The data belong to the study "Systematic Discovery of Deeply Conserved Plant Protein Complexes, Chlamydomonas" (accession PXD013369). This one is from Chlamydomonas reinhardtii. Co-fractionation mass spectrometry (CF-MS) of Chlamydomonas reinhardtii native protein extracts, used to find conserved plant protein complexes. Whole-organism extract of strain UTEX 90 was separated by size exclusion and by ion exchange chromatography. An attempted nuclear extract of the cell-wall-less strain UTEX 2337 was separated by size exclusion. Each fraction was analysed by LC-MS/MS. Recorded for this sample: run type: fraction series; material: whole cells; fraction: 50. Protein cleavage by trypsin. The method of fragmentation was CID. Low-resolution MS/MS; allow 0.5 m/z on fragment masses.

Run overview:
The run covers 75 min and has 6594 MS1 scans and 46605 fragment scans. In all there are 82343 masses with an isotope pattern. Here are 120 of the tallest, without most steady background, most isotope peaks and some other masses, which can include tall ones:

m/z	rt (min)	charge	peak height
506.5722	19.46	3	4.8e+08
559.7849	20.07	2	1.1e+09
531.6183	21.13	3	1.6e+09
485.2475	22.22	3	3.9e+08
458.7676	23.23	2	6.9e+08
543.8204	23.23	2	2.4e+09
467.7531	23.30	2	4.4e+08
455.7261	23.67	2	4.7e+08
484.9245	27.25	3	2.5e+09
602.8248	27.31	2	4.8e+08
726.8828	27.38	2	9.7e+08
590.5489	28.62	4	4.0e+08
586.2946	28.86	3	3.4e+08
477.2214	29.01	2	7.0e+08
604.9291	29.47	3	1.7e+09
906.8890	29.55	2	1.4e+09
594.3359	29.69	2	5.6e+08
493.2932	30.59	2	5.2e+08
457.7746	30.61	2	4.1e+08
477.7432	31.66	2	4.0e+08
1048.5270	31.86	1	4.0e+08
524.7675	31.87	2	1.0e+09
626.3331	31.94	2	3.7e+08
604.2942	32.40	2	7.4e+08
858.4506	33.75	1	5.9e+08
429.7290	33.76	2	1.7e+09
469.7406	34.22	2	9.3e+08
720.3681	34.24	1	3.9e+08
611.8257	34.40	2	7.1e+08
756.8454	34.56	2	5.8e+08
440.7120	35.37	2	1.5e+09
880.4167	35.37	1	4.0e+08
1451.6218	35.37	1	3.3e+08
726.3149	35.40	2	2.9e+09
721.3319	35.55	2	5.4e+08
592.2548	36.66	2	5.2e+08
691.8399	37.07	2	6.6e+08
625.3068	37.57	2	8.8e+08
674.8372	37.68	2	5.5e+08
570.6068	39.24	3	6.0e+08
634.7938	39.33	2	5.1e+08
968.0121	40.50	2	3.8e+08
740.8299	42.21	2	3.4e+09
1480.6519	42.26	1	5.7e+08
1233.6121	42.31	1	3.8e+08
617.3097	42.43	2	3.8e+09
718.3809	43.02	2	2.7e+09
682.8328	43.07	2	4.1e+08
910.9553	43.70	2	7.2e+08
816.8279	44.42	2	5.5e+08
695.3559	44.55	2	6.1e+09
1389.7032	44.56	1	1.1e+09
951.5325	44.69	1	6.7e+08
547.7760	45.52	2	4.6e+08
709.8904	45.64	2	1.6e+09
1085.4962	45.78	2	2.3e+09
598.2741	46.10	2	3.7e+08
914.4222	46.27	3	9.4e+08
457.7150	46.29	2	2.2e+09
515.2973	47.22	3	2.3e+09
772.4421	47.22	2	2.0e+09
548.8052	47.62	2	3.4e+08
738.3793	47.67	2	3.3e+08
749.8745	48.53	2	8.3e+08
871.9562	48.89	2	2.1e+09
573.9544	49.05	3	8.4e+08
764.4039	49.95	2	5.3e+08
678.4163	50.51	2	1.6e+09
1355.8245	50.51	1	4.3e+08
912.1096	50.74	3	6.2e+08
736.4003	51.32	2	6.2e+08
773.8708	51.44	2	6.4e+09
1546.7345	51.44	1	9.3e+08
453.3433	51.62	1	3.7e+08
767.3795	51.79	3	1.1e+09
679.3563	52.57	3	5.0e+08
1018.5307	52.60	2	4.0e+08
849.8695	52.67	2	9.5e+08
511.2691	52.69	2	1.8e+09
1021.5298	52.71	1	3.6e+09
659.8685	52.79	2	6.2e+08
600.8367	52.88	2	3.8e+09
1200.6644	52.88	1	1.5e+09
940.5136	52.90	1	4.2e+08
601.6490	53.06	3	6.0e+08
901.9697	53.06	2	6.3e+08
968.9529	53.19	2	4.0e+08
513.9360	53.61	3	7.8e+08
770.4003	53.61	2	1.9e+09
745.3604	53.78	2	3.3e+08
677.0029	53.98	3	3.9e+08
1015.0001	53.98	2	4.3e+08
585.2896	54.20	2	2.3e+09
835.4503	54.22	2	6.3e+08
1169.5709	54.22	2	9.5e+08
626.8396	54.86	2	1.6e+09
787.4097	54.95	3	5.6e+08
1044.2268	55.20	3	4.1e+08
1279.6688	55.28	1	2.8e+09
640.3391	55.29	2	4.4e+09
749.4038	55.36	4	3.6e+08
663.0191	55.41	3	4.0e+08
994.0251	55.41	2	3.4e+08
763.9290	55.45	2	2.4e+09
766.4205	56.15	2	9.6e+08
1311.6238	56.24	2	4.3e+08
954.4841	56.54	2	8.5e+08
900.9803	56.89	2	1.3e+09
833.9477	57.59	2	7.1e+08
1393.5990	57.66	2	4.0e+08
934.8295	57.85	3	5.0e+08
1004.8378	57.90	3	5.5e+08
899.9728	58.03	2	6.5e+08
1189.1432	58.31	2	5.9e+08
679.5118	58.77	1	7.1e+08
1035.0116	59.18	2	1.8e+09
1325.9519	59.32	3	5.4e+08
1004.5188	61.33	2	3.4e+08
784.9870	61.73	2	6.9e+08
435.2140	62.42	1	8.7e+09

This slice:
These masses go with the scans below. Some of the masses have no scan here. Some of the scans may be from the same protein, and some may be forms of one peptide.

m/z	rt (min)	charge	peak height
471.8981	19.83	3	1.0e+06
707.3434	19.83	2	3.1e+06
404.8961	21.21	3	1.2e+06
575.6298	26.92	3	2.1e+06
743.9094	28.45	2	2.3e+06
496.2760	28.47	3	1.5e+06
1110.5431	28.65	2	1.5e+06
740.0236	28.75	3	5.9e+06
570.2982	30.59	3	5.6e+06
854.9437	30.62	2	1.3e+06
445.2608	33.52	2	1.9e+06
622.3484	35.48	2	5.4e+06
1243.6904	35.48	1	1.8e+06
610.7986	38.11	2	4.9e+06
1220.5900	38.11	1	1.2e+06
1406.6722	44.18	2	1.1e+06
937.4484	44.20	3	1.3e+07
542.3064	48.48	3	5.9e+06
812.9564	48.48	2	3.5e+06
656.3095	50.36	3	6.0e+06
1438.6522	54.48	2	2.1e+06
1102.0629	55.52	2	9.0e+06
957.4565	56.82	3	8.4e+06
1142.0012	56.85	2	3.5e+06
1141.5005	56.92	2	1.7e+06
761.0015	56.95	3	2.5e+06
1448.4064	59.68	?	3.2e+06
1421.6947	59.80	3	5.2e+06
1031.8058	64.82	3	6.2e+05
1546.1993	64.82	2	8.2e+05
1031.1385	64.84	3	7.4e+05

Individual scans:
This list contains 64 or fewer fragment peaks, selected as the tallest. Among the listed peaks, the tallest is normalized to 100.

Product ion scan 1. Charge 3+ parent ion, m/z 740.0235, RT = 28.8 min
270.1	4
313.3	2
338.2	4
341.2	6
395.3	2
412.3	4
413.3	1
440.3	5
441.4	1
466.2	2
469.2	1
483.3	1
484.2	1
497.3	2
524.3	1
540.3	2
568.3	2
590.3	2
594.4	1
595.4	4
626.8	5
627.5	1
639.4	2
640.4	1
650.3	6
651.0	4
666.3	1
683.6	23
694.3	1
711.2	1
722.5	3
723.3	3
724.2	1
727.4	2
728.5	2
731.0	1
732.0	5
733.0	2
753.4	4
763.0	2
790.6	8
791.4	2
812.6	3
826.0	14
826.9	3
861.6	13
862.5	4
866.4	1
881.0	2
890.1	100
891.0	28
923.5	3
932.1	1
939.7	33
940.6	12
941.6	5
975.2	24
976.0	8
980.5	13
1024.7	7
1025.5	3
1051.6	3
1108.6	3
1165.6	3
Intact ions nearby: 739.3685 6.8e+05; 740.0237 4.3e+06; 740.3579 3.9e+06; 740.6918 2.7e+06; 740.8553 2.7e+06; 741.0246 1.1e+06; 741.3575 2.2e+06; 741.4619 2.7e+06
ID: GIVAVGAADC[Carbamidomethyl]DTHKEVAGEYR
Chance of being right: 99%
Fragment matches: y16++ at 890.1, y17++ at 939.7, y18++ at 975.2, y19+++ at 683.6, y14++ at 826.0, y15++ at 861.6, y13++ at 790.6, y19++ at 1024.7, b4 at 341.2, y17+++ at 626.8, b5 at 440.3, b3 at 270.1, y2 at 338.2, b16++ at 812.6, b15++ at 763.0, b7 at 568.3, b5 13C at 441.4

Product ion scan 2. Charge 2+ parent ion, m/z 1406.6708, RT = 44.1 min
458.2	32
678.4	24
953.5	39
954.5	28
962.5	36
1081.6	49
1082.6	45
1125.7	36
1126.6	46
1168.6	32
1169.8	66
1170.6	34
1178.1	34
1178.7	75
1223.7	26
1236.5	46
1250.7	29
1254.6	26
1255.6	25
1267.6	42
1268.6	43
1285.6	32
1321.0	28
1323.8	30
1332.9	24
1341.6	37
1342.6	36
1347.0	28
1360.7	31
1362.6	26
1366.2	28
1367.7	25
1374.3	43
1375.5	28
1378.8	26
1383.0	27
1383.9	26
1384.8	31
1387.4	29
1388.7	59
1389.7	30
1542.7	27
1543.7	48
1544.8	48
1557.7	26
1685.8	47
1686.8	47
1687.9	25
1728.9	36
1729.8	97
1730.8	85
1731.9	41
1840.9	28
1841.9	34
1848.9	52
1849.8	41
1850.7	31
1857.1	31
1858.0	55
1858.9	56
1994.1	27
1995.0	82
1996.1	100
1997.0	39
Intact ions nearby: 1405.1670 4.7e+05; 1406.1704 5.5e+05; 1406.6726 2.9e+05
ID: LGAVDC[Carbamidomethyl]TVHQSVC[Carbamidomethyl]Q[Deamidated]EYGVQGYPTIK isolated at M+2
Chance of being right: 70%
Alternative assignments: LGAVDC[Carbamidomethyl]TVHQ[Deamidated]SVC[Carbamidomethyl]QEYGVQGYPTIK isolated at M+2, probability 20%
Fragment matches under the best match: y17 13C at 1996.1, y15 at 1729.8, y15 13C at 1730.8, y17 at 1995.0, y16 13C at 1858.9, y16 at 1858.0, b16 at 1848.9, b10 at 1081.6, y13 13C at 1544.8, y13 at 1543.7, b15 at 1685.8, b15 13C at 1686.8, b12 at 1267.6, b16 13C at 1849.8, b9 at 953.5, y9 at 962.5, y10 at 1125.7, y20++ at 1178.1, y16-NH3 13C at 1841.9, y4 at 458.2, b11 at 1168.6, b24-H2O++ at 1323.8, b12-NH3 at 1250.7, b9 13C at 954.5, y23++ at 1321.0, y16-NH3 at 1840.9, y11 at 1254.6, y11 13C at 1255.6, y6 at 678.4, b24++ at 1332.9

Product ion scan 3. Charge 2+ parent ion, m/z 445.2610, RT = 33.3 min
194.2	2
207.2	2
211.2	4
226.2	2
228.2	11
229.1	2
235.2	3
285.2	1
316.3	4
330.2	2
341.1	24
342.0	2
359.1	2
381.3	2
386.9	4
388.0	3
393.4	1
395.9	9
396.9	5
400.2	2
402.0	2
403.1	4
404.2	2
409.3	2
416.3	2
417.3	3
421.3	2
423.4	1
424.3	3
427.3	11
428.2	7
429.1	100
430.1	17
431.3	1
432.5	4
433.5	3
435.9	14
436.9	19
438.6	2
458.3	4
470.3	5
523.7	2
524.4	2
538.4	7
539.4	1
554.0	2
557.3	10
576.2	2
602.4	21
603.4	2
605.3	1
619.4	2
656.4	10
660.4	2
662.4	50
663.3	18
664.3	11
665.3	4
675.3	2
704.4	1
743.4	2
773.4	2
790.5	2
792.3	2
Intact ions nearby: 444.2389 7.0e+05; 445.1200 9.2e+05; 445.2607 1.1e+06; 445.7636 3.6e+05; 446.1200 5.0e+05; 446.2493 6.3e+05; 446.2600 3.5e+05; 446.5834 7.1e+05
ID: VQGFPTIK
Chance of being right: 98%
Fragment matches: y6 at 662.4, a6 at 602.4, y6 13C at 663.3, b2 at 228.2, y7++ at 395.9, y4 at 458.3, b2-NH3 at 211.2, b7 at 743.4

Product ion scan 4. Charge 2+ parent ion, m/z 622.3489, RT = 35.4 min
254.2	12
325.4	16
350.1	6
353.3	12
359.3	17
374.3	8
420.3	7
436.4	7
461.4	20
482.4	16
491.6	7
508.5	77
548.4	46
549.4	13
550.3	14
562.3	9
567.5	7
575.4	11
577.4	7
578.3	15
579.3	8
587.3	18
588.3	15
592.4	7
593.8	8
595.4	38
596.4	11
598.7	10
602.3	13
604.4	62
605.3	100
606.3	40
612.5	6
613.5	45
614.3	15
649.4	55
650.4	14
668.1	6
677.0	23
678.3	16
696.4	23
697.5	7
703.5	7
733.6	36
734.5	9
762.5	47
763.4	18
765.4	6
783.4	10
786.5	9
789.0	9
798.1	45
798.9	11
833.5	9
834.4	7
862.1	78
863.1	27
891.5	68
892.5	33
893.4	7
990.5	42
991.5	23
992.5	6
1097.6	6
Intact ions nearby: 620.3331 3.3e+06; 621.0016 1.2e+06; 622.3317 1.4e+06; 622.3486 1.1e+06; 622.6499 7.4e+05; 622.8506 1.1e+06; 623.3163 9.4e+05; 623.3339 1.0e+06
ID: GPVVELTSSNLK
Chance of being right: 99%
Fragment matches: y8 at 891.5, y6 at 649.4, y7 at 762.5, y5 at 548.4, precursor-H2O++ at 613.5, y9 at 990.5, b6 at 595.4, y8 13C at 892.5, b7 at 696.4, y9 13C at 991.5, y4 at 461.4, y7 13C at 763.4, y6++ or a4 at 325.4, b5 at 482.4, y6 13C at 650.4, y5 13C at 549.4, b4 at 353.3, b3 at 254.2, b6 13C at 596.4, b8 at 783.4, y3 at 374.3, y11++ at 593.8, b7 13C at 697.5, b6-H2O at 577.4, a6 at 567.5, b11 at 1097.6, b8-H2O at 765.4

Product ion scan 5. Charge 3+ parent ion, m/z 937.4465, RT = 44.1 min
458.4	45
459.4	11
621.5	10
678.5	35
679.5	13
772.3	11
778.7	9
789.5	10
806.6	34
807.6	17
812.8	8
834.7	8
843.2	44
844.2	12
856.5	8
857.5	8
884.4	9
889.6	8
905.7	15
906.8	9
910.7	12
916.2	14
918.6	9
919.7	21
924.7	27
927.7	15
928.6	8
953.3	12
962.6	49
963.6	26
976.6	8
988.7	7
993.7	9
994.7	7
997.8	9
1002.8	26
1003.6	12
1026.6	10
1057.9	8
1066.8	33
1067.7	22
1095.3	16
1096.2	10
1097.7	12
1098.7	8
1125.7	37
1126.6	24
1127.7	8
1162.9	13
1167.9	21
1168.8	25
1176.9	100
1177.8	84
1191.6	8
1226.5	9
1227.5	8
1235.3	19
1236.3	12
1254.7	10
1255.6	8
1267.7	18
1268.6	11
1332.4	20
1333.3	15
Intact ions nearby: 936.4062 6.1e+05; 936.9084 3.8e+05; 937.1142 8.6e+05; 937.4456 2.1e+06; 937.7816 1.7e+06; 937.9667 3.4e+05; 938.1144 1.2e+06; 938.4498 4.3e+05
ID: LGAVDC[Carbamidomethyl]TVHQSVC[Carbamidomethyl]Q[Deamidated]EYGVQGYPTIK
Chance of being right: 55%
Alternative assignments: LGAVDC[Carbamidomethyl]TVHQSVC[Carbamidomethyl]QEYGVQGYPTIK isolated at M+1, probability 20%; LGAVDC[Carbamidomethyl]TVHQ[Deamidated]SVC[Carbamidomethyl]QEYGVQGYPTIK, probability 10%; anything else, probability 15%
A deamidated peptide is hard to tell from a heavier isotope of the unmodified one.
Fragment matches under the best match: b21++ at 1176.9, y9 at 962.6, y4 at 458.4, b15++ at 843.2, y10 at 1125.7, y6 at 678.5, y7 at 806.6, b19++ at 1066.8, y9 13C at 963.6, y10 13C at 1126.6, y7 13C at 807.6, y8 at 905.7, y6 13C at 679.5, y4 13C at 459.4, y7-NH3 at 789.5, y11 at 1254.7, y5 at 621.5, y8 13C at 906.8, b15-H2O++ at 834.7, y11 13C at 1255.6, y15-H2O++ at 856.5

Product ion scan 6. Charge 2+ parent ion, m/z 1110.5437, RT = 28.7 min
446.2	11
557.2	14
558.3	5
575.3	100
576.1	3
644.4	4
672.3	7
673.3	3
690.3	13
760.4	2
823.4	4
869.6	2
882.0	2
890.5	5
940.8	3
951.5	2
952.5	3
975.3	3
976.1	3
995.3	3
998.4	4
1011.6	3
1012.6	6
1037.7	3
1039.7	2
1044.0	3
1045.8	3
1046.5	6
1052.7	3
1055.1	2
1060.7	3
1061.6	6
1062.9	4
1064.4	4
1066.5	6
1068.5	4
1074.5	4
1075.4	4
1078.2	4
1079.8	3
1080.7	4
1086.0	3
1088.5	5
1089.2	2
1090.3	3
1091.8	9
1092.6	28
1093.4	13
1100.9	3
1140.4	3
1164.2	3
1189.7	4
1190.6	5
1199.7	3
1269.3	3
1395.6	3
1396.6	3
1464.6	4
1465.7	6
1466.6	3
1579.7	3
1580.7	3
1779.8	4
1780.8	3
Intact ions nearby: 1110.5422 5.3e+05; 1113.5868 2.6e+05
ID: GIVAVGAADC[Carbamidomethyl]DTHKEVAGEYR isolated at M+2
Chance of being right: 80%
Alternative assignments: anything else, probability 20%
Fragment matches: y9 at 1088.5, y7 at 823.4, y10 at 1189.7, y12 at 1464.6, y13 13C at 1580.7, y13 at 1579.7, b14 at 1395.6, b11-H2O at 1011.6, b14 13C at 1396.6, y8 at 951.5

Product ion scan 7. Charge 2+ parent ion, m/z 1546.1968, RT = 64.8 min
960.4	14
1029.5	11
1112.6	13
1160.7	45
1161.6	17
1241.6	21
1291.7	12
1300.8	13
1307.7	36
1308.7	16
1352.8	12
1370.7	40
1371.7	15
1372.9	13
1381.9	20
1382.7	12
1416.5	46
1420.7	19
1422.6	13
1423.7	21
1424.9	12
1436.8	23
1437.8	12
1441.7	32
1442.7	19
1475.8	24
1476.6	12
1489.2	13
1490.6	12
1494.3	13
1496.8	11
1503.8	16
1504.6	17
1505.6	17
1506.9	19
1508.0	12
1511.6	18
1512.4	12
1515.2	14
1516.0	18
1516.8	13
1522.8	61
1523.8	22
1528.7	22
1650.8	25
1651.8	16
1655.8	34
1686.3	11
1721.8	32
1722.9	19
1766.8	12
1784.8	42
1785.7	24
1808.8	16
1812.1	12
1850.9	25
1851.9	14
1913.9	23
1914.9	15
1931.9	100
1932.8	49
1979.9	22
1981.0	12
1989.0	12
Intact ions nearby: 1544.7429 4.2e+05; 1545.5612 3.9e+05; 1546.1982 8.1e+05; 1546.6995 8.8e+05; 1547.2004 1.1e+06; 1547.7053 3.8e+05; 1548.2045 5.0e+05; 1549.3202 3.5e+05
ID: LTPWDGQDAQEEAVDEFSLDDILNEEL
Chance of being right: 90%
Fragment matches: b17 at 1931.9, b14-H2O at 1522.8, b17 13C at 1932.8, y10 at 1160.7, b16 at 1784.8, b12 at 1370.7, y11 at 1307.7, b15 at 1655.8, y15 at 1721.8, b13 at 1441.7, y14 at 1650.8, y16 at 1850.9, b16 13C at 1785.7, b17-H2O at 1913.9, y12 at 1436.8, b14-H2O 13C at 1523.8, y17 at 1979.9, b11 at 1241.6, b13-H2O at 1423.7, b13 13C at 1442.7, y15 13C at 1722.9, y10 13C at 1161.6, y14 13C at 1651.8, y11 13C at 1308.7, b12 13C at 1371.7, b17-H2O 13C at 1914.9, y16 13C at 1851.9, y8 at 960.4, b10 at 1112.6, b16-H2O at 1766.8, y17 13C at 1981.0, y12 13C at 1437.8

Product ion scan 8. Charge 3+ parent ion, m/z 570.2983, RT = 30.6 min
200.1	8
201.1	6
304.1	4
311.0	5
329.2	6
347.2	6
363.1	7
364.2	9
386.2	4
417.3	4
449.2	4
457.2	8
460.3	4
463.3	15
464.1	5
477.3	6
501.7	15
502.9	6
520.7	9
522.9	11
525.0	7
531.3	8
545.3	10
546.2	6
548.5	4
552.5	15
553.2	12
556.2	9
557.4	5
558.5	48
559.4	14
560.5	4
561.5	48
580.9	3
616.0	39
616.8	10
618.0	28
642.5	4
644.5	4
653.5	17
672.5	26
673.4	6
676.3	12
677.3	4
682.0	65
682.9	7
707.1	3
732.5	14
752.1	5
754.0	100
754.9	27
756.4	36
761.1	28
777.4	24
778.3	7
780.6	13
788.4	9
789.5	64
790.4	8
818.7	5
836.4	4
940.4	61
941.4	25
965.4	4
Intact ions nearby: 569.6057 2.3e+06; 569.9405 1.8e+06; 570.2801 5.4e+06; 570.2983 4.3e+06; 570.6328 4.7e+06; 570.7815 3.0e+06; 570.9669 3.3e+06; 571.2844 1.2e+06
ID: MGGTGAVPLHGSLATPSR
Chance of being right: 99%
Fragment matches: y14++ at 682.0, y17++ at 789.5, y12++ at 618.0, y16++ at 761.1, y13++ at 653.5, y9++ at 463.3, y15++ at 732.5, y17-H2O++ at 780.6, b15++ at 676.3, b7-H2O at 556.2, y8 at 788.4, y5 at 531.3, b6-H2O at 457.2, b4 at 347.2, b4-H2O at 329.2, y4 at 460.3, b5-H2O at 386.2

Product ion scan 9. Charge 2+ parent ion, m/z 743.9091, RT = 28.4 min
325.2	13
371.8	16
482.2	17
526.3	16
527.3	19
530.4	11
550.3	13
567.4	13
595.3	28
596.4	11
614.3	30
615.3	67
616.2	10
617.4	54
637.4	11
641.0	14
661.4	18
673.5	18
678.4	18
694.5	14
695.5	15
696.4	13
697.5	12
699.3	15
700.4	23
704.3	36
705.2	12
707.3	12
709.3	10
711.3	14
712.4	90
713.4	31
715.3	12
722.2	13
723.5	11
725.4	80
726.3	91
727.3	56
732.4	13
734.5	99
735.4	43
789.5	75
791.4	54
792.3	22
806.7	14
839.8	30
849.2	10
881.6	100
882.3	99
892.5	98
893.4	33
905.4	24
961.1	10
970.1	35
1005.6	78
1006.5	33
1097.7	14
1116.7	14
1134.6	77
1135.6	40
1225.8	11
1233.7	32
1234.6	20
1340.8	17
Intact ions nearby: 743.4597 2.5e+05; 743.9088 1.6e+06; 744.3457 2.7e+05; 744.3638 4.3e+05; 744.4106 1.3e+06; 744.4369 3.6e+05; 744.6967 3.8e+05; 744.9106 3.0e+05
Compared with scan 4, this peptide measures about 243.12 Da heavier. Recurring here: that scan's b5, b6 and b11. Shifted by that mass: scan 4's y3 to 617.4 (y5 here), y4 to 704.3 (y6 here), y5 to 791.4 (y7 here), y6 to 892.5 (y8 here), y7 to 1005.6 (y9 here).
ID: GPVVELTSSNLKDK
Chance of being right: 99%
Fragment matches: y8 at 892.5, y9 at 1005.6, y10 at 1134.6, y7 at 791.4, y5 at 617.4, y10 13C at 1135.6, y6 at 704.3, y8 13C at 893.4, y9 13C at 1006.5, y11 at 1233.7, b6 at 595.3, y7 13C at 792.3, y11 13C at 1234.6, b7-H2O at 678.4, b13 at 1340.8, b5 at 482.2, b11 at 1097.7, a4 at 325.2, a6 at 567.4, y6 13C at 705.2, b12 at 1225.8, b6 13C at 596.4

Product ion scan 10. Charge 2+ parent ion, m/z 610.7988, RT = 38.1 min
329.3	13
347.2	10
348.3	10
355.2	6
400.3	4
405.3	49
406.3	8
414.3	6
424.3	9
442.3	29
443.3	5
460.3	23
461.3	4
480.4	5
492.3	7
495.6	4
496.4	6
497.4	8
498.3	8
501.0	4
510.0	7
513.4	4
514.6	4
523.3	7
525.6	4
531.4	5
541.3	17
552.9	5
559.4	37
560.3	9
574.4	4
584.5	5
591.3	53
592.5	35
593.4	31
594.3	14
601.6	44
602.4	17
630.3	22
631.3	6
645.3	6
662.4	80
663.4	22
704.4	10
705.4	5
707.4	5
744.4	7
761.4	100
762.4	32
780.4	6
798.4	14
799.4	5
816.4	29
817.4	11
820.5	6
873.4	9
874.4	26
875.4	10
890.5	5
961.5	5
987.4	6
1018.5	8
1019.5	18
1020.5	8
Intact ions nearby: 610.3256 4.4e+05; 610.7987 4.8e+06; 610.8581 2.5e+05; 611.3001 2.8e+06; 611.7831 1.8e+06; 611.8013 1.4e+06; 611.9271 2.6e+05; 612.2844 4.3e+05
ID: DSGSIVAWGNSK
Chance of being right: 99%
Fragment matches: y7 at 761.4, y6 at 662.4, y5 at 591.3, y4 at 405.3, precursor-H2O++ at 601.6, b6 at 559.4, y7 13C at 762.4, b5-H2O at 442.3, b8 at 816.4, y8 at 874.4, b5 at 460.3, b7 at 630.3, y6 13C at 663.4, b6-H2O at 541.3, b8-H2O at 798.4, b4-H2O at 329.3, b8 13C at 817.4, y3 at 348.3, y8 13C at 875.4, b4 at 347.2, b9 at 873.4, b6 13C at 560.3, y4 13C at 406.3, y10 at 1018.5, y7-NH3 at 744.4, b7 13C at 631.3, b10 at 987.4, y6-NH3 at 645.3, b8-H2O 13C at 799.4, b5-H2O 13C at 443.3, y9 at 961.5, y5-NH3 at 574.4, b5 13C at 461.3

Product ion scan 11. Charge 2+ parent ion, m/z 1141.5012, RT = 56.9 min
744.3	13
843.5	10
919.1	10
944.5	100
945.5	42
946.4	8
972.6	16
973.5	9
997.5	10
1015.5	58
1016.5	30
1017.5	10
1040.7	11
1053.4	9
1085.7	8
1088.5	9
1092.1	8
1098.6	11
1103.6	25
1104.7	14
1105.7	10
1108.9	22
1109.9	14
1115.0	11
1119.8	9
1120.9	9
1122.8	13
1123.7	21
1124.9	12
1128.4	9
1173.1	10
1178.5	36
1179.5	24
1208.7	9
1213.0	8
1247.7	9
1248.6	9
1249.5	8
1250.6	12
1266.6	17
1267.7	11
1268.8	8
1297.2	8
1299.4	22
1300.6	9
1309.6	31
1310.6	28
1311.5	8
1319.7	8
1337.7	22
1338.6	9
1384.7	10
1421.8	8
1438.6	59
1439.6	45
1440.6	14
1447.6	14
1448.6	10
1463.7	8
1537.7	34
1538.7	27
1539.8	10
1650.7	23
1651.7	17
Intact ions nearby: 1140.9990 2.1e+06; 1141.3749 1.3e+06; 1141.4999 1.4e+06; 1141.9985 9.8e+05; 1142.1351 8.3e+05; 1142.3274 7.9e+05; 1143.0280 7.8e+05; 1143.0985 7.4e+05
ID: SDELWLVEMYAPWC[Carbamidomethyl]GHC[Carbamidomethyl]K isolated at M+1
Chance of being right: 90%
Fragment matches: y7 at 944.5, y11 at 1438.6, y8 at 1015.5, y11 13C at 1439.6, y7 13C at 945.5, y9 at 1178.5, y12 at 1537.7, y10 at 1309.6, y8 13C at 1016.5, y10 13C at 1310.6, y12 13C at 1538.7, b9 at 1103.6, y9 13C at 1179.5, y13 at 1650.7, b11 at 1337.7, y13 13C at 1651.7, b10 at 1266.6, b8 at 972.6, b9 13C at 1104.7, b6 at 744.3, b10 13C at 1267.7, b7 at 843.5, y14++ at 919.1, y8-H2O at 997.5, b8 13C at 973.5, b11 13C at 1338.6, b11-H2O at 1319.7, y11-NH3 at 1421.8

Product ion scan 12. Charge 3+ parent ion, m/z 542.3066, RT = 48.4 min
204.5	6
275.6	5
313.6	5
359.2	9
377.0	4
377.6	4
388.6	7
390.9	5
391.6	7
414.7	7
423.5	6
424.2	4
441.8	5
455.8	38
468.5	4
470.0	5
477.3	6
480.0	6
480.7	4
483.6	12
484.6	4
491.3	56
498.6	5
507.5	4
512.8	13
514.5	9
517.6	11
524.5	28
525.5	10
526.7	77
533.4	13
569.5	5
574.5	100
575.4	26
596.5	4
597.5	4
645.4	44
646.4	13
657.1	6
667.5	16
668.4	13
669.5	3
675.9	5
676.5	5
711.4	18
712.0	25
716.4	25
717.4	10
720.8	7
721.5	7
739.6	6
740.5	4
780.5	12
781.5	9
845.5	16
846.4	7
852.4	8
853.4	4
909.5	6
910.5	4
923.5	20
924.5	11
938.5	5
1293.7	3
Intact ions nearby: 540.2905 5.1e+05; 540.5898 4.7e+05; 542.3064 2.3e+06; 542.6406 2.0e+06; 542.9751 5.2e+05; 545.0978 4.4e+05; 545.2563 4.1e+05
ID: ALKPAWIEAAGELAGK
Chance of being right: 99%
Fragment matches: y6 at 574.5, b10++ at 526.7, b9++ at 491.3, y7 at 645.4, y6 13C at 575.4, y8 at 716.4, b14++ at 711.4, y9 at 845.5, b6 at 667.5, y7 13C at 646.4, b7 at 780.5, b10-H2O++ at 517.6, y8 13C at 717.4, y9 13C at 846.4, y9++ at 423.5, y10++ at 480.0, b8 at 909.5, y13++ at 657.1, b7++ at 390.9, b13++ at 675.9, b8 13C at 910.5

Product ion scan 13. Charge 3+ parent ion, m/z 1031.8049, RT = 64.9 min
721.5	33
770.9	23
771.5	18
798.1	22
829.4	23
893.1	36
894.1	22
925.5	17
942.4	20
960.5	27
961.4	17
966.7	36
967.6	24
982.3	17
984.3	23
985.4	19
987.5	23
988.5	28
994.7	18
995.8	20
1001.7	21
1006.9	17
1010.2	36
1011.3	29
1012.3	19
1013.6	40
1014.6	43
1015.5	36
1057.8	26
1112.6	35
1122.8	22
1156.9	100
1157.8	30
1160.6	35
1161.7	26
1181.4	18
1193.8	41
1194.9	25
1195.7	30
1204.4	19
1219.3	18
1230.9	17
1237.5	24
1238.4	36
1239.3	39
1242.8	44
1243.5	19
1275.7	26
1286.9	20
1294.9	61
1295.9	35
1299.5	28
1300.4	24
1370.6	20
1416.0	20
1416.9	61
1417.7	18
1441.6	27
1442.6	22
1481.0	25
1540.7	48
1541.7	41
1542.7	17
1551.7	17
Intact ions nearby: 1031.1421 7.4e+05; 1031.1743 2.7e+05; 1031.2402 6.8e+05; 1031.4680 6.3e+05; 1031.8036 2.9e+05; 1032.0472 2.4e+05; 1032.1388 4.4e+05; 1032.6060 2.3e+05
ID: LTPWDGQDAQEEAVDEFSLDDILNEEL isolated at M+2
Chance of being right: 90%
Fragment matches: b23++ at 1294.9, b14 at 1540.7, b14 13C at 1541.7, b22++ at 1238.4, b17++ at 966.7, b16++ at 893.1, b18++ at 1010.2, b10 at 1112.6, y10 at 1160.6, b13++ at 721.5, y8 at 960.5, b13 at 1441.6, y10 13C at 1161.7, b9 at 984.3, b14++ at 770.9, b13 13C at 1442.6, y8-H2O at 942.4, b12 at 1370.6, b21++ at 1181.4, y13 at 1551.7, y8 13C at 961.4

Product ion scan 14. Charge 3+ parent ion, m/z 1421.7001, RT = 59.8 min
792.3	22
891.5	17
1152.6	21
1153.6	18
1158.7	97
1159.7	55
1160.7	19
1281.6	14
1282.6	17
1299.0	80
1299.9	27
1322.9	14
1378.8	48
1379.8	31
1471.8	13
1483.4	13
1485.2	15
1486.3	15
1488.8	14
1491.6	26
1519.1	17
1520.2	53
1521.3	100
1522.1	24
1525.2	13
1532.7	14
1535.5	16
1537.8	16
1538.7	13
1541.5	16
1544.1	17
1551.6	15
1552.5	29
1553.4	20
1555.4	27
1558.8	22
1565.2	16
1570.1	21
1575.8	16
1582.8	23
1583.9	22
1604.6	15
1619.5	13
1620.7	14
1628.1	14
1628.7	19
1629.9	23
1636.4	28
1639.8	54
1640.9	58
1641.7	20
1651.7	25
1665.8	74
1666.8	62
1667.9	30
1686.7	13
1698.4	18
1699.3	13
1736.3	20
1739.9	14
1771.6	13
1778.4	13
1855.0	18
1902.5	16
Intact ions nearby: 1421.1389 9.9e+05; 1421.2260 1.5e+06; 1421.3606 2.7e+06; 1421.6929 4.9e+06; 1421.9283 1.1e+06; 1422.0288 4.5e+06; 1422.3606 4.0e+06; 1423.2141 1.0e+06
ID: DKPYSYLWVEGAQQPALEANFDVGGFGYPAVVAFNPSEK isolated at M+2
Chance of being right: 40%
Alternative assignments: DKPYSYLWVEGAQQPALEAN[Deamidated]FDVGGFGYPAVVAFNPSEK isolated at M+1, probability 40%; anything else, probability 20%
A deamidated peptide is hard to tell from a heavier isotope of the unmodified one.
Fragment matches under the best match: y11 at 1158.7, y25++ at 1299.0, b14 at 1665.8, b14 13C at 1666.8, y16 13C at 1640.9, y11 13C at 1159.7, y16 at 1639.8, y13 at 1378.8, y13 13C at 1379.8, b28++ at 1552.5, b30++ at 1636.4, y30++ at 1555.4, y15 at 1582.8, y7 at 792.3, y15 13C at 1583.9, b9 at 1152.6, b9 13C at 1153.6, y8 at 891.5, b13 at 1537.8, b10 at 1281.6, b13 13C at 1538.7

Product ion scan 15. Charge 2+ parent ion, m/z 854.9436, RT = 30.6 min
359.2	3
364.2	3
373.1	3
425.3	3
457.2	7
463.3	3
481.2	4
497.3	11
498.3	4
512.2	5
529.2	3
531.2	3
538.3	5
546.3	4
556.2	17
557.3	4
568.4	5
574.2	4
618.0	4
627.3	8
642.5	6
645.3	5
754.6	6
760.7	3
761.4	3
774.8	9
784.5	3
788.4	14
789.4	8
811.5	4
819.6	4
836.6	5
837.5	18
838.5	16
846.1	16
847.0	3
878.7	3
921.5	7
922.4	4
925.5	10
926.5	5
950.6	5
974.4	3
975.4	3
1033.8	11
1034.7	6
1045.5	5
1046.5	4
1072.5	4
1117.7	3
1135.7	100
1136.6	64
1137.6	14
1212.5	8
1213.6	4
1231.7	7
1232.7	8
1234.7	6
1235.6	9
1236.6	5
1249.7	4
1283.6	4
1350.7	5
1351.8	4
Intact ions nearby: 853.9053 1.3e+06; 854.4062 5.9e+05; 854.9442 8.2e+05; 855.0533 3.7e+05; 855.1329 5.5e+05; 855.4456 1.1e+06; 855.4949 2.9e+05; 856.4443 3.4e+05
Same neutral mass as scan 8, in a different charge state and at about the same time. Recurring here: scan 8's y5, y8 and y9++.
ID: MGGTGAVPLHGSLATPSR
Chance of being right: 99%
Fragment matches: y11 at 1135.7, y11 13C at 1136.6, b7-H2O at 556.2, precursor-H2O++ at 846.1, y8 at 788.4, y9 at 925.5, b14-NH3 at 1232.7, y6-NH3 at 627.3, y8 13C at 789.4, b14-H2O at 1231.7, b6-H2O at 457.2, b10 at 921.5, y12 at 1234.7, y11++ at 568.4, y9 13C at 926.5, b15 at 1350.7, a11 at 950.6, b15 13C at 1351.8, b14 at 1249.7, b10 13C at 922.4, b7 at 574.2, a7 at 546.3, y9++ at 463.3, y3 at 359.2, y11-H2O at 1117.7, b9 at 784.5, y5 at 531.2

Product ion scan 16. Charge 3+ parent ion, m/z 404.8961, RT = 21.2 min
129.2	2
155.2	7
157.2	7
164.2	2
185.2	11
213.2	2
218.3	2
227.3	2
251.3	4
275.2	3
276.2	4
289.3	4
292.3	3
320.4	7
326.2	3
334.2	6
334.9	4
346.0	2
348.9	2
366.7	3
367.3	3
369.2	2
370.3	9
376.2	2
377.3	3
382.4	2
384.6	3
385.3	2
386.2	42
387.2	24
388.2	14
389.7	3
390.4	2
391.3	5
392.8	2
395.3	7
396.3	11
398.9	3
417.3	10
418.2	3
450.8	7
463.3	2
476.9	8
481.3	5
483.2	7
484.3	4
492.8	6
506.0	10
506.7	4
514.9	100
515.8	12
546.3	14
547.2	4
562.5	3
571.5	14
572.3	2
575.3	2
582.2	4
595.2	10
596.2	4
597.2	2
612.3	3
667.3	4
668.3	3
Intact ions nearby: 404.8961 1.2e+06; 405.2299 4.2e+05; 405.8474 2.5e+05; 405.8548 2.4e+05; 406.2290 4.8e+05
ID: ALKPAWEQAAK
Chance of being right: 99%
Fragment matches: y9++ at 514.9, y10++ at 571.5, y5 at 546.3, b2 at 185.2, y9-H2O++ at 506.0, y4 at 417.3, b5 at 481.3, y5 13C at 547.2, b6 at 667.3, y3 at 289.3, y4 13C at 418.2

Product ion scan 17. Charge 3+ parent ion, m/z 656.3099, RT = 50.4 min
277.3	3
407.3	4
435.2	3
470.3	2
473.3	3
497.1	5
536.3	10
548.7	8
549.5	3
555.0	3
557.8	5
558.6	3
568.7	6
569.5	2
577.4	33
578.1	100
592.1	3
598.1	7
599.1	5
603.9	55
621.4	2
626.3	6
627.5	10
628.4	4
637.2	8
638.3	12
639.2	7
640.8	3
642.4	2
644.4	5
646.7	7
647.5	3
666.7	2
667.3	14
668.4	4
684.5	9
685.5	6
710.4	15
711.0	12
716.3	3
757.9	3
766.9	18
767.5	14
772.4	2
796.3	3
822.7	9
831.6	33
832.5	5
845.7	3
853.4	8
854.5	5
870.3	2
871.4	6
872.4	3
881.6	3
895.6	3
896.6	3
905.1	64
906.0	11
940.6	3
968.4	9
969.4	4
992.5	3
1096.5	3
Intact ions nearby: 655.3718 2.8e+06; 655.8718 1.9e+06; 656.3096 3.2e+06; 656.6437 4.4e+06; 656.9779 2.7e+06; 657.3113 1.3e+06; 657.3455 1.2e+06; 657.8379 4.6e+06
ID: SAFELSHVKDWMETMR
Chance of being right: 99%
Fragment matches: y14++ at 905.1, y14+++ at 603.9, y13++ or b14++ at 831.6, y12++ at 766.9, y11++ at 710.4, y5 at 667.3, y4 at 536.3, y15+++ at 627.5, b14-H2O++ or y13-H2O++ at 822.7, y7 at 968.4, y6 at 853.4, b8 at 871.4, b10++ at 557.8, y6 13C at 854.5, y7 13C at 969.4, y5 13C at 668.4, y8 at 1096.5, b8 13C at 872.4, b4 at 435.2, y15++ at 940.6, b7 at 772.4

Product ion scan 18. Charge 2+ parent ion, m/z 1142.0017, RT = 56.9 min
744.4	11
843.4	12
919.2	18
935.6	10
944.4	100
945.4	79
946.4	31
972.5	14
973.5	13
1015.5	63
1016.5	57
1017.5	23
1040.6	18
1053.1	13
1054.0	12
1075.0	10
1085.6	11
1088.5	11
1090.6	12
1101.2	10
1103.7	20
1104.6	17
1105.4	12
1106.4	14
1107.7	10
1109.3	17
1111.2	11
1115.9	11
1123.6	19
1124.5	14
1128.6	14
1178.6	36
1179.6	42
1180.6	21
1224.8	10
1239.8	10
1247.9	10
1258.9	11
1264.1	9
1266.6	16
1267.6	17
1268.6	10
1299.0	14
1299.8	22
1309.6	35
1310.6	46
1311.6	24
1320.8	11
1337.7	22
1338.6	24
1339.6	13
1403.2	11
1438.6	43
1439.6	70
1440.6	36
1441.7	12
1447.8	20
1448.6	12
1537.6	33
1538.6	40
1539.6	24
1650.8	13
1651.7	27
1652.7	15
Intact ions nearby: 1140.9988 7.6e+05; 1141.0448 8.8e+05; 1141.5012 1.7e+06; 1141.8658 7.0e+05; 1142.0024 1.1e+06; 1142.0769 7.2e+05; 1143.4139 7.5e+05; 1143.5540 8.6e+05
ID: SDELWLVEMYAPWC[Carbamidomethyl]GHC[Carbamidomethyl]K isolated at M+2
Chance of being right: 90%
Fragment matches: y7 at 944.4, y8 at 1015.5, y11 at 1438.6, y9 at 1178.6, y10 at 1309.6, y12 at 1537.6, b11 at 1337.7, b9 at 1103.7, y14++ at 919.2, b9 13C at 1104.6, b10 at 1266.6, b8 at 972.5, y13 at 1650.8, b7 at 843.4, b9-H2O at 1085.6, b6 at 744.4

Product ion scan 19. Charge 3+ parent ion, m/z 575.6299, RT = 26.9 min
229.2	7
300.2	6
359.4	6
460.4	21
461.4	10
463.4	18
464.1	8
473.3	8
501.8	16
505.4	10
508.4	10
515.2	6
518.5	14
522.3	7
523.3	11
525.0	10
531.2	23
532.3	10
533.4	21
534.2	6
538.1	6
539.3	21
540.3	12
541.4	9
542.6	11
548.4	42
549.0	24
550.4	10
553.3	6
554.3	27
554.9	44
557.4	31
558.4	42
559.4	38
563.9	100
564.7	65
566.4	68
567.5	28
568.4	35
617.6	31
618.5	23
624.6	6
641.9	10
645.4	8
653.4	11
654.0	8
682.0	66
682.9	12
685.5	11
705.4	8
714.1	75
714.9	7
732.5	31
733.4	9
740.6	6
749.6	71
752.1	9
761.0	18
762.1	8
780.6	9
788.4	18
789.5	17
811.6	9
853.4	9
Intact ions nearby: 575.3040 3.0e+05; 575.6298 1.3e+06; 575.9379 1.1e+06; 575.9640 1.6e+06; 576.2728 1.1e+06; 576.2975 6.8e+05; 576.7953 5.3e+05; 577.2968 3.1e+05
Compared with scan 8, this peptide measures about 15.99 Da heavier. Shared peaks include scan 8's y5, y8, y9++, y12++, y13++, y14++ and y16++.
ID: M[Oxidation]GGTGAVPLHGSLATPSR
Chance of being right: 98%
Fragment matches: y14++ at 682.0, y11++ at 568.4, y12++ at 617.6, y15++ or b16++ at 732.5, y5 at 531.2, b10-H2O++ or y4 at 460.4, y8 at 788.4, y16++ at 761.0, y9++ at 463.4, y13++ at 653.4, y5 13C at 532.3, b6-H2O at 473.3

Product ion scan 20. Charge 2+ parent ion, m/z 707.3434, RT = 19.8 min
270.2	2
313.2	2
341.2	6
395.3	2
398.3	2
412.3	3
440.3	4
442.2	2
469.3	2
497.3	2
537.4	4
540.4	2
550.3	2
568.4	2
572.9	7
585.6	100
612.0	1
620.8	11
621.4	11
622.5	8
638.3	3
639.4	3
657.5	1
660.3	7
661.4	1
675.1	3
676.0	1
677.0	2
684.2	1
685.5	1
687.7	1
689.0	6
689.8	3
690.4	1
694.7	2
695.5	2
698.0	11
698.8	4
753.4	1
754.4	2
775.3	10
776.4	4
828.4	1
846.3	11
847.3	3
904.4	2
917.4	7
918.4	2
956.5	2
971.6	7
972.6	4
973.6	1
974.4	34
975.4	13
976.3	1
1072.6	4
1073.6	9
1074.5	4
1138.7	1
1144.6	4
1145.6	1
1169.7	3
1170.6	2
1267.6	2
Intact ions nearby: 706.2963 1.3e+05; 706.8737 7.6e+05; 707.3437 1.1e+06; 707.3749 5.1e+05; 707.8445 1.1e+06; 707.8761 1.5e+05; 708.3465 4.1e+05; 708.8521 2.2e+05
Against scan 1, the neutral mass is about 804.38 Da lighter. Recurring here: that scan's b3, b4, b5 and b7. Shifted by that mass, divided by the ion's charge: scan 1's y17++ to 537.4 (y10++ here), y18++ to 572.9 (y11++ here).
ID: GIVAVGAADC[Carbamidomethyl]DTHK
Chance of being right: 99%
Fragment matches: y9 at 974.4, y9 13C at 975.4, b8-H2O at 621.4, y7 at 846.3, y6 at 775.3, y10 at 1073.6, y11++ at 572.9, y5 at 660.3, y8 at 917.4, b4 at 341.2, y10++ at 537.4, b5 at 440.3, y11 at 1144.6, y10 13C at 1074.5, y6 13C at 776.4, b8 at 639.4, a5 at 412.3, y7 13C at 847.3, y8 13C at 918.4, b3 at 270.2, a7 at 540.4, b7 at 568.4, b13 at 1267.6, b9 at 754.4, y11 13C at 1145.6, y5 13C at 661.4

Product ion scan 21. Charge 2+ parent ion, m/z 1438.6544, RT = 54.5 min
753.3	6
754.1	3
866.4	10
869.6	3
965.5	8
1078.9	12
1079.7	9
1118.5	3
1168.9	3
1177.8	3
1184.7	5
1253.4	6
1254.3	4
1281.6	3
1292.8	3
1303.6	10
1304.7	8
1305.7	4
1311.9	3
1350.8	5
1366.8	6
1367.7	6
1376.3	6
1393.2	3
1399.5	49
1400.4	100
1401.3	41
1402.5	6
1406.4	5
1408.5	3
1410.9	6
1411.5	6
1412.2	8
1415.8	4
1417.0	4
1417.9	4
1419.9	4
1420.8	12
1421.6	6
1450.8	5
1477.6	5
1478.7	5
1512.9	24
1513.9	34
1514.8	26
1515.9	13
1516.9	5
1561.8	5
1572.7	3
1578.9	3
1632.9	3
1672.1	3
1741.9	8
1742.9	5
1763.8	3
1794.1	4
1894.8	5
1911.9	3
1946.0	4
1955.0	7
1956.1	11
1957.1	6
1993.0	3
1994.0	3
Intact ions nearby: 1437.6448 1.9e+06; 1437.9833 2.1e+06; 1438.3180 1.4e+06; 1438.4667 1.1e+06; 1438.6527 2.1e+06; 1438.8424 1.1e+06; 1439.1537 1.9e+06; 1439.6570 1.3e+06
ID: GSGAGNGGGSDNGFYQGTDVIVLTEDNFK
Chance of being right: 90%
Fragment matches: y19-H2O++ at 1078.9, y7 at 866.4, y8 at 965.5, y15 at 1741.9, y27++ at 1366.8, y6 at 753.3, y13 at 1450.8, b21-NH3 at 1894.8, y15 13C at 1742.9, y14-NH3 at 1561.8, y17 at 1946.0, y11 at 1292.8, y14 at 1578.9, b21 at 1911.9, b16-H2O at 1408.5, b14-NH3 at 1118.5, b15-NH3 at 1281.6, b22-H2O at 1993.0, y10 at 1177.8

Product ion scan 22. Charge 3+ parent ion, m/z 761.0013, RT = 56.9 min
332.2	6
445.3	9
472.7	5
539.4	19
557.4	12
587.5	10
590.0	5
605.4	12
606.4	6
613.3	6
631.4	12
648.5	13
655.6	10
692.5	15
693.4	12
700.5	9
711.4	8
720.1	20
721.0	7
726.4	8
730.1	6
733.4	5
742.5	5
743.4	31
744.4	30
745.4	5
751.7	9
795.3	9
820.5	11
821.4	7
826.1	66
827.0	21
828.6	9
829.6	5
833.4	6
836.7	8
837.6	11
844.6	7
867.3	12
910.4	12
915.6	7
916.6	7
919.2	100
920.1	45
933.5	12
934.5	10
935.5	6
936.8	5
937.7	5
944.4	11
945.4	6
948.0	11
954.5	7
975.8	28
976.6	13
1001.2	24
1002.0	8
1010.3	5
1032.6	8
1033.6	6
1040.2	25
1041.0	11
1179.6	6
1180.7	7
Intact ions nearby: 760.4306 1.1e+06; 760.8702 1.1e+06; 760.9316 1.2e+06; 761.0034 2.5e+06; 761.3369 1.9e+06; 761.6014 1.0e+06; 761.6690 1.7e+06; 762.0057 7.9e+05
ID: SDELWLVEMYAPWC[Carbamidomethyl]GHC[Carbamidomethyl]K
Chance of being right: 99%
Fragment matches: y14++ at 919.2, y13++ at 826.1, y15++ at 975.8, y16++ at 1040.2, y11++ at 720.1, b5 at 631.4, y7 at 944.4, y10++ at 655.6, b4 at 445.3, b6-H2O at 726.4, b8-H2O at 954.5, y7 13C at 945.4, b3 at 332.2, y9++ at 590.0, y7++ at 472.7

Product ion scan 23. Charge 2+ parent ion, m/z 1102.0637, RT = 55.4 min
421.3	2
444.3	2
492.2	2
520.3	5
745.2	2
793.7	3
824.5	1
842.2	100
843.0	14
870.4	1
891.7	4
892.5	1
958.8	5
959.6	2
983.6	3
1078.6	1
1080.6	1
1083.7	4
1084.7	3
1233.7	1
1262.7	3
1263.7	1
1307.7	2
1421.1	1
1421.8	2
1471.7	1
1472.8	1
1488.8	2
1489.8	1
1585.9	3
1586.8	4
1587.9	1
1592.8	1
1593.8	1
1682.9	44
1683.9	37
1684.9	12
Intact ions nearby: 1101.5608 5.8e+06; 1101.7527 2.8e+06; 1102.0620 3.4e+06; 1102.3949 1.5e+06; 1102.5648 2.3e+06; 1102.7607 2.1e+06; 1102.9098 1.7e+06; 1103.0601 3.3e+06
ID: FAAMVPPPEPVELTSADVFGK isolated at M+1
Chance of being right: 90%
Fragment matches: y16++ at 842.2, y16 at 1682.9, y16 13C at 1683.9, b5 at 520.3, y17++ at 891.7, y15 13C at 1586.8, y19-H2O++ at 983.6, y15++ at 793.7, y15 at 1585.9, y12 at 1262.7, a5 at 492.2, y12 13C at 1263.7, y8 at 824.5

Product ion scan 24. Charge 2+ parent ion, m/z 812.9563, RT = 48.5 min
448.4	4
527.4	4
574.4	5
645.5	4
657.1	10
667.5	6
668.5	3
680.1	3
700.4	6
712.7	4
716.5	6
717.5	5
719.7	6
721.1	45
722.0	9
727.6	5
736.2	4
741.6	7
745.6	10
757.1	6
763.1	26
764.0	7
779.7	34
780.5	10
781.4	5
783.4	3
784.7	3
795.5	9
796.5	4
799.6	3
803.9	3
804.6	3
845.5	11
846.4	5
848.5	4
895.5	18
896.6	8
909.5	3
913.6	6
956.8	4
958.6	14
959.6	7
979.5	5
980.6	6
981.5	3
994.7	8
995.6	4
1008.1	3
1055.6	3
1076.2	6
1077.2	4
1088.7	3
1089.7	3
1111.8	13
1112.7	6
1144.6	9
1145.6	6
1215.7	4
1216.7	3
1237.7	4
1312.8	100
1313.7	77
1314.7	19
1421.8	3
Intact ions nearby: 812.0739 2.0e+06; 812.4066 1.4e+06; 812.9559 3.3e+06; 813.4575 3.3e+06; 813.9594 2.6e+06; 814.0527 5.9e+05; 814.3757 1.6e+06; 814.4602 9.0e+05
Same neutral mass as scan 12, in a different charge state and at about the same time. The peaks in common include that scan's b6, b7, b8, y6, y7, y8, y9 and y13++.
ID: ALKPAWIEAAGELAGK
Chance of being right: 99%
Fragment matches: y13 at 1312.8, y13 13C at 1313.7, y14++ at 721.1, y10 at 958.6, y9 at 845.5, b7 at 780.5, y13++ at 657.1, y11 at 1144.6, y10 13C at 959.6, b6 at 667.5, b9 at 980.6, y11 13C at 1145.6, y8 at 716.5, y6 at 574.4, y9 13C at 846.4, b7 13C at 781.4, y12 at 1215.7, y7 at 645.5, b12 at 1237.7, b8 at 909.5, b14 at 1421.8, b6 13C at 668.5, b9 13C at 981.5, y12 13C at 1216.7

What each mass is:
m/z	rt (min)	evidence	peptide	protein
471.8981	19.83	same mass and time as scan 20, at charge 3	GIVAVGAADC[Carbamidomethyl]DTHK	protein disulfide-isomerase (A8IHI1)
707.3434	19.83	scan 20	GIVAVGAADC[Carbamidomethyl]DTHK	protein disulfide-isomerase (A8IHI1)
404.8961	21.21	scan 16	ALKPAWEQAAK	protein disulfide-isomerase (A8IHI1)
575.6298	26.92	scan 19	M[Oxidation]GGTGAVPLHGSLATPSR	protein disulfide-isomerase (A8IHI1)
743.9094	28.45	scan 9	GPVVELTSSNLKDK	protein disulfide-isomerase (A8IHI1)
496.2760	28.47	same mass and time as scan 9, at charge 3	GPVVELTSSNLKDK	protein disulfide-isomerase (A8IHI1)
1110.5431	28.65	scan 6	GIVAVGAADC[Carbamidomethyl]DTHKEVAGEYR isolated at M+2 (uncertain)	protein disulfide-isomerase (A8IHI1), if the peptide is right
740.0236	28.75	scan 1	GIVAVGAADC[Carbamidomethyl]DTHKEVAGEYR	protein disulfide-isomerase (A8IHI1)
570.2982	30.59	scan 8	MGGTGAVPLHGSLATPSR	protein disulfide-isomerase (A8IHI1)
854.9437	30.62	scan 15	MGGTGAVPLHGSLATPSR	protein disulfide-isomerase (A8IHI1)
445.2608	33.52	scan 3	VQGFPTIK	protein disulfide-isomerase (A8IHI1)
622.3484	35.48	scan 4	GPVVELTSSNLK	protein disulfide-isomerase (A8IHI1)
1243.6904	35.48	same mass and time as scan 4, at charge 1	GPVVELTSSNLK	protein disulfide-isomerase (A8IHI1)
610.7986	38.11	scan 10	DSGSIVAWGNSK	protein disulfide-isomerase (A8IHI1)
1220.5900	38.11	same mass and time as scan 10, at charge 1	DSGSIVAWGNSK	protein disulfide-isomerase (A8IHI1)
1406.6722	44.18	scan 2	LGAVDC[Carbamidomethyl]TVHQSVC[Carbamidomethyl]Q[Deamidated]EYGVQGYPTIK isolated at M+2 (uncertain)	protein disulfide-isomerase (A8IHI1)
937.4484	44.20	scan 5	LGAVDC[Carbamidomethyl]TVHQSVC[Carbamidomethyl]Q[Deamidated]EYGVQGYPTIK (uncertain)	protein disulfide-isomerase (A8IHI1)
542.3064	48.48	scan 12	ALKPAWIEAAGELAGK	protein disulfide-isomerase (A8IHI1)
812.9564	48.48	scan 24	ALKPAWIEAAGELAGK	protein disulfide-isomerase (A8IHI1)
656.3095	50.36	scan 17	SAFELSHVKDWMETMR	protein disulfide-isomerase (A8IHI1)
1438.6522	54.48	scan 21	GSGAGNGGGSDNGFYQGTDVIVLTEDNFK	protein disulfide-isomerase (A8IHI1)
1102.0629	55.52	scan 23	FAAMVPPPEPVELTSADVFGK isolated at M+1	protein disulfide-isomerase (A8IHI1)
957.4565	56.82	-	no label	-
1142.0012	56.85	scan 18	SDELWLVEMYAPWC[Carbamidomethyl]GHC[Carbamidomethyl]K isolated at M+2	protein disulfide-isomerase (A8IHI1)
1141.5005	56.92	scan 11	SDELWLVEMYAPWC[Carbamidomethyl]GHC[Carbamidomethyl]K isolated at M+1	protein disulfide-isomerase (A8IHI1)
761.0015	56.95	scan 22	SDELWLVEMYAPWC[Carbamidomethyl]GHC[Carbamidomethyl]K	protein disulfide-isomerase (A8IHI1)
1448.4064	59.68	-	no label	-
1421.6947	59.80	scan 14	DKPYSYLWVEGAQQPALEANFDVGGFGYPAVVAFNPSEK isolated at M+2 (only a guess)	protein disulfide-isomerase (A8IHI1), if the peptide is right
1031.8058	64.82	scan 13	LTPWDGQDAQEEAVDEFSLDDILNEEL isolated at M+2	protein disulfide-isomerase (A8IHI1)
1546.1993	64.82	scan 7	LTPWDGQDAQEEAVDEFSLDDILNEEL	protein disulfide-isomerase (A8IHI1)
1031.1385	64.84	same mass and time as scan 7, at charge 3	LTPWDGQDAQEEAVDEFSLDDILNEEL	protein disulfide-isomerase (A8IHI1)

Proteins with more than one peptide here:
- Scans 1, 2, 3, 4, 5, 7, 8, 9, 10, 11, 12, 13, 15, 16, 17, 18, 19, 20, 21, 22, 23 and 24: 15 peptides of protein disulfide-isomerase (CHLRE_07g328150v5, A8IHI1). These scans cover residues 30-43, 64-74, 78-106, 158-186, 192-225, 228-252, 269-301 and 393-453 of its 453 residues. Scans 6 and 14 may belong here too.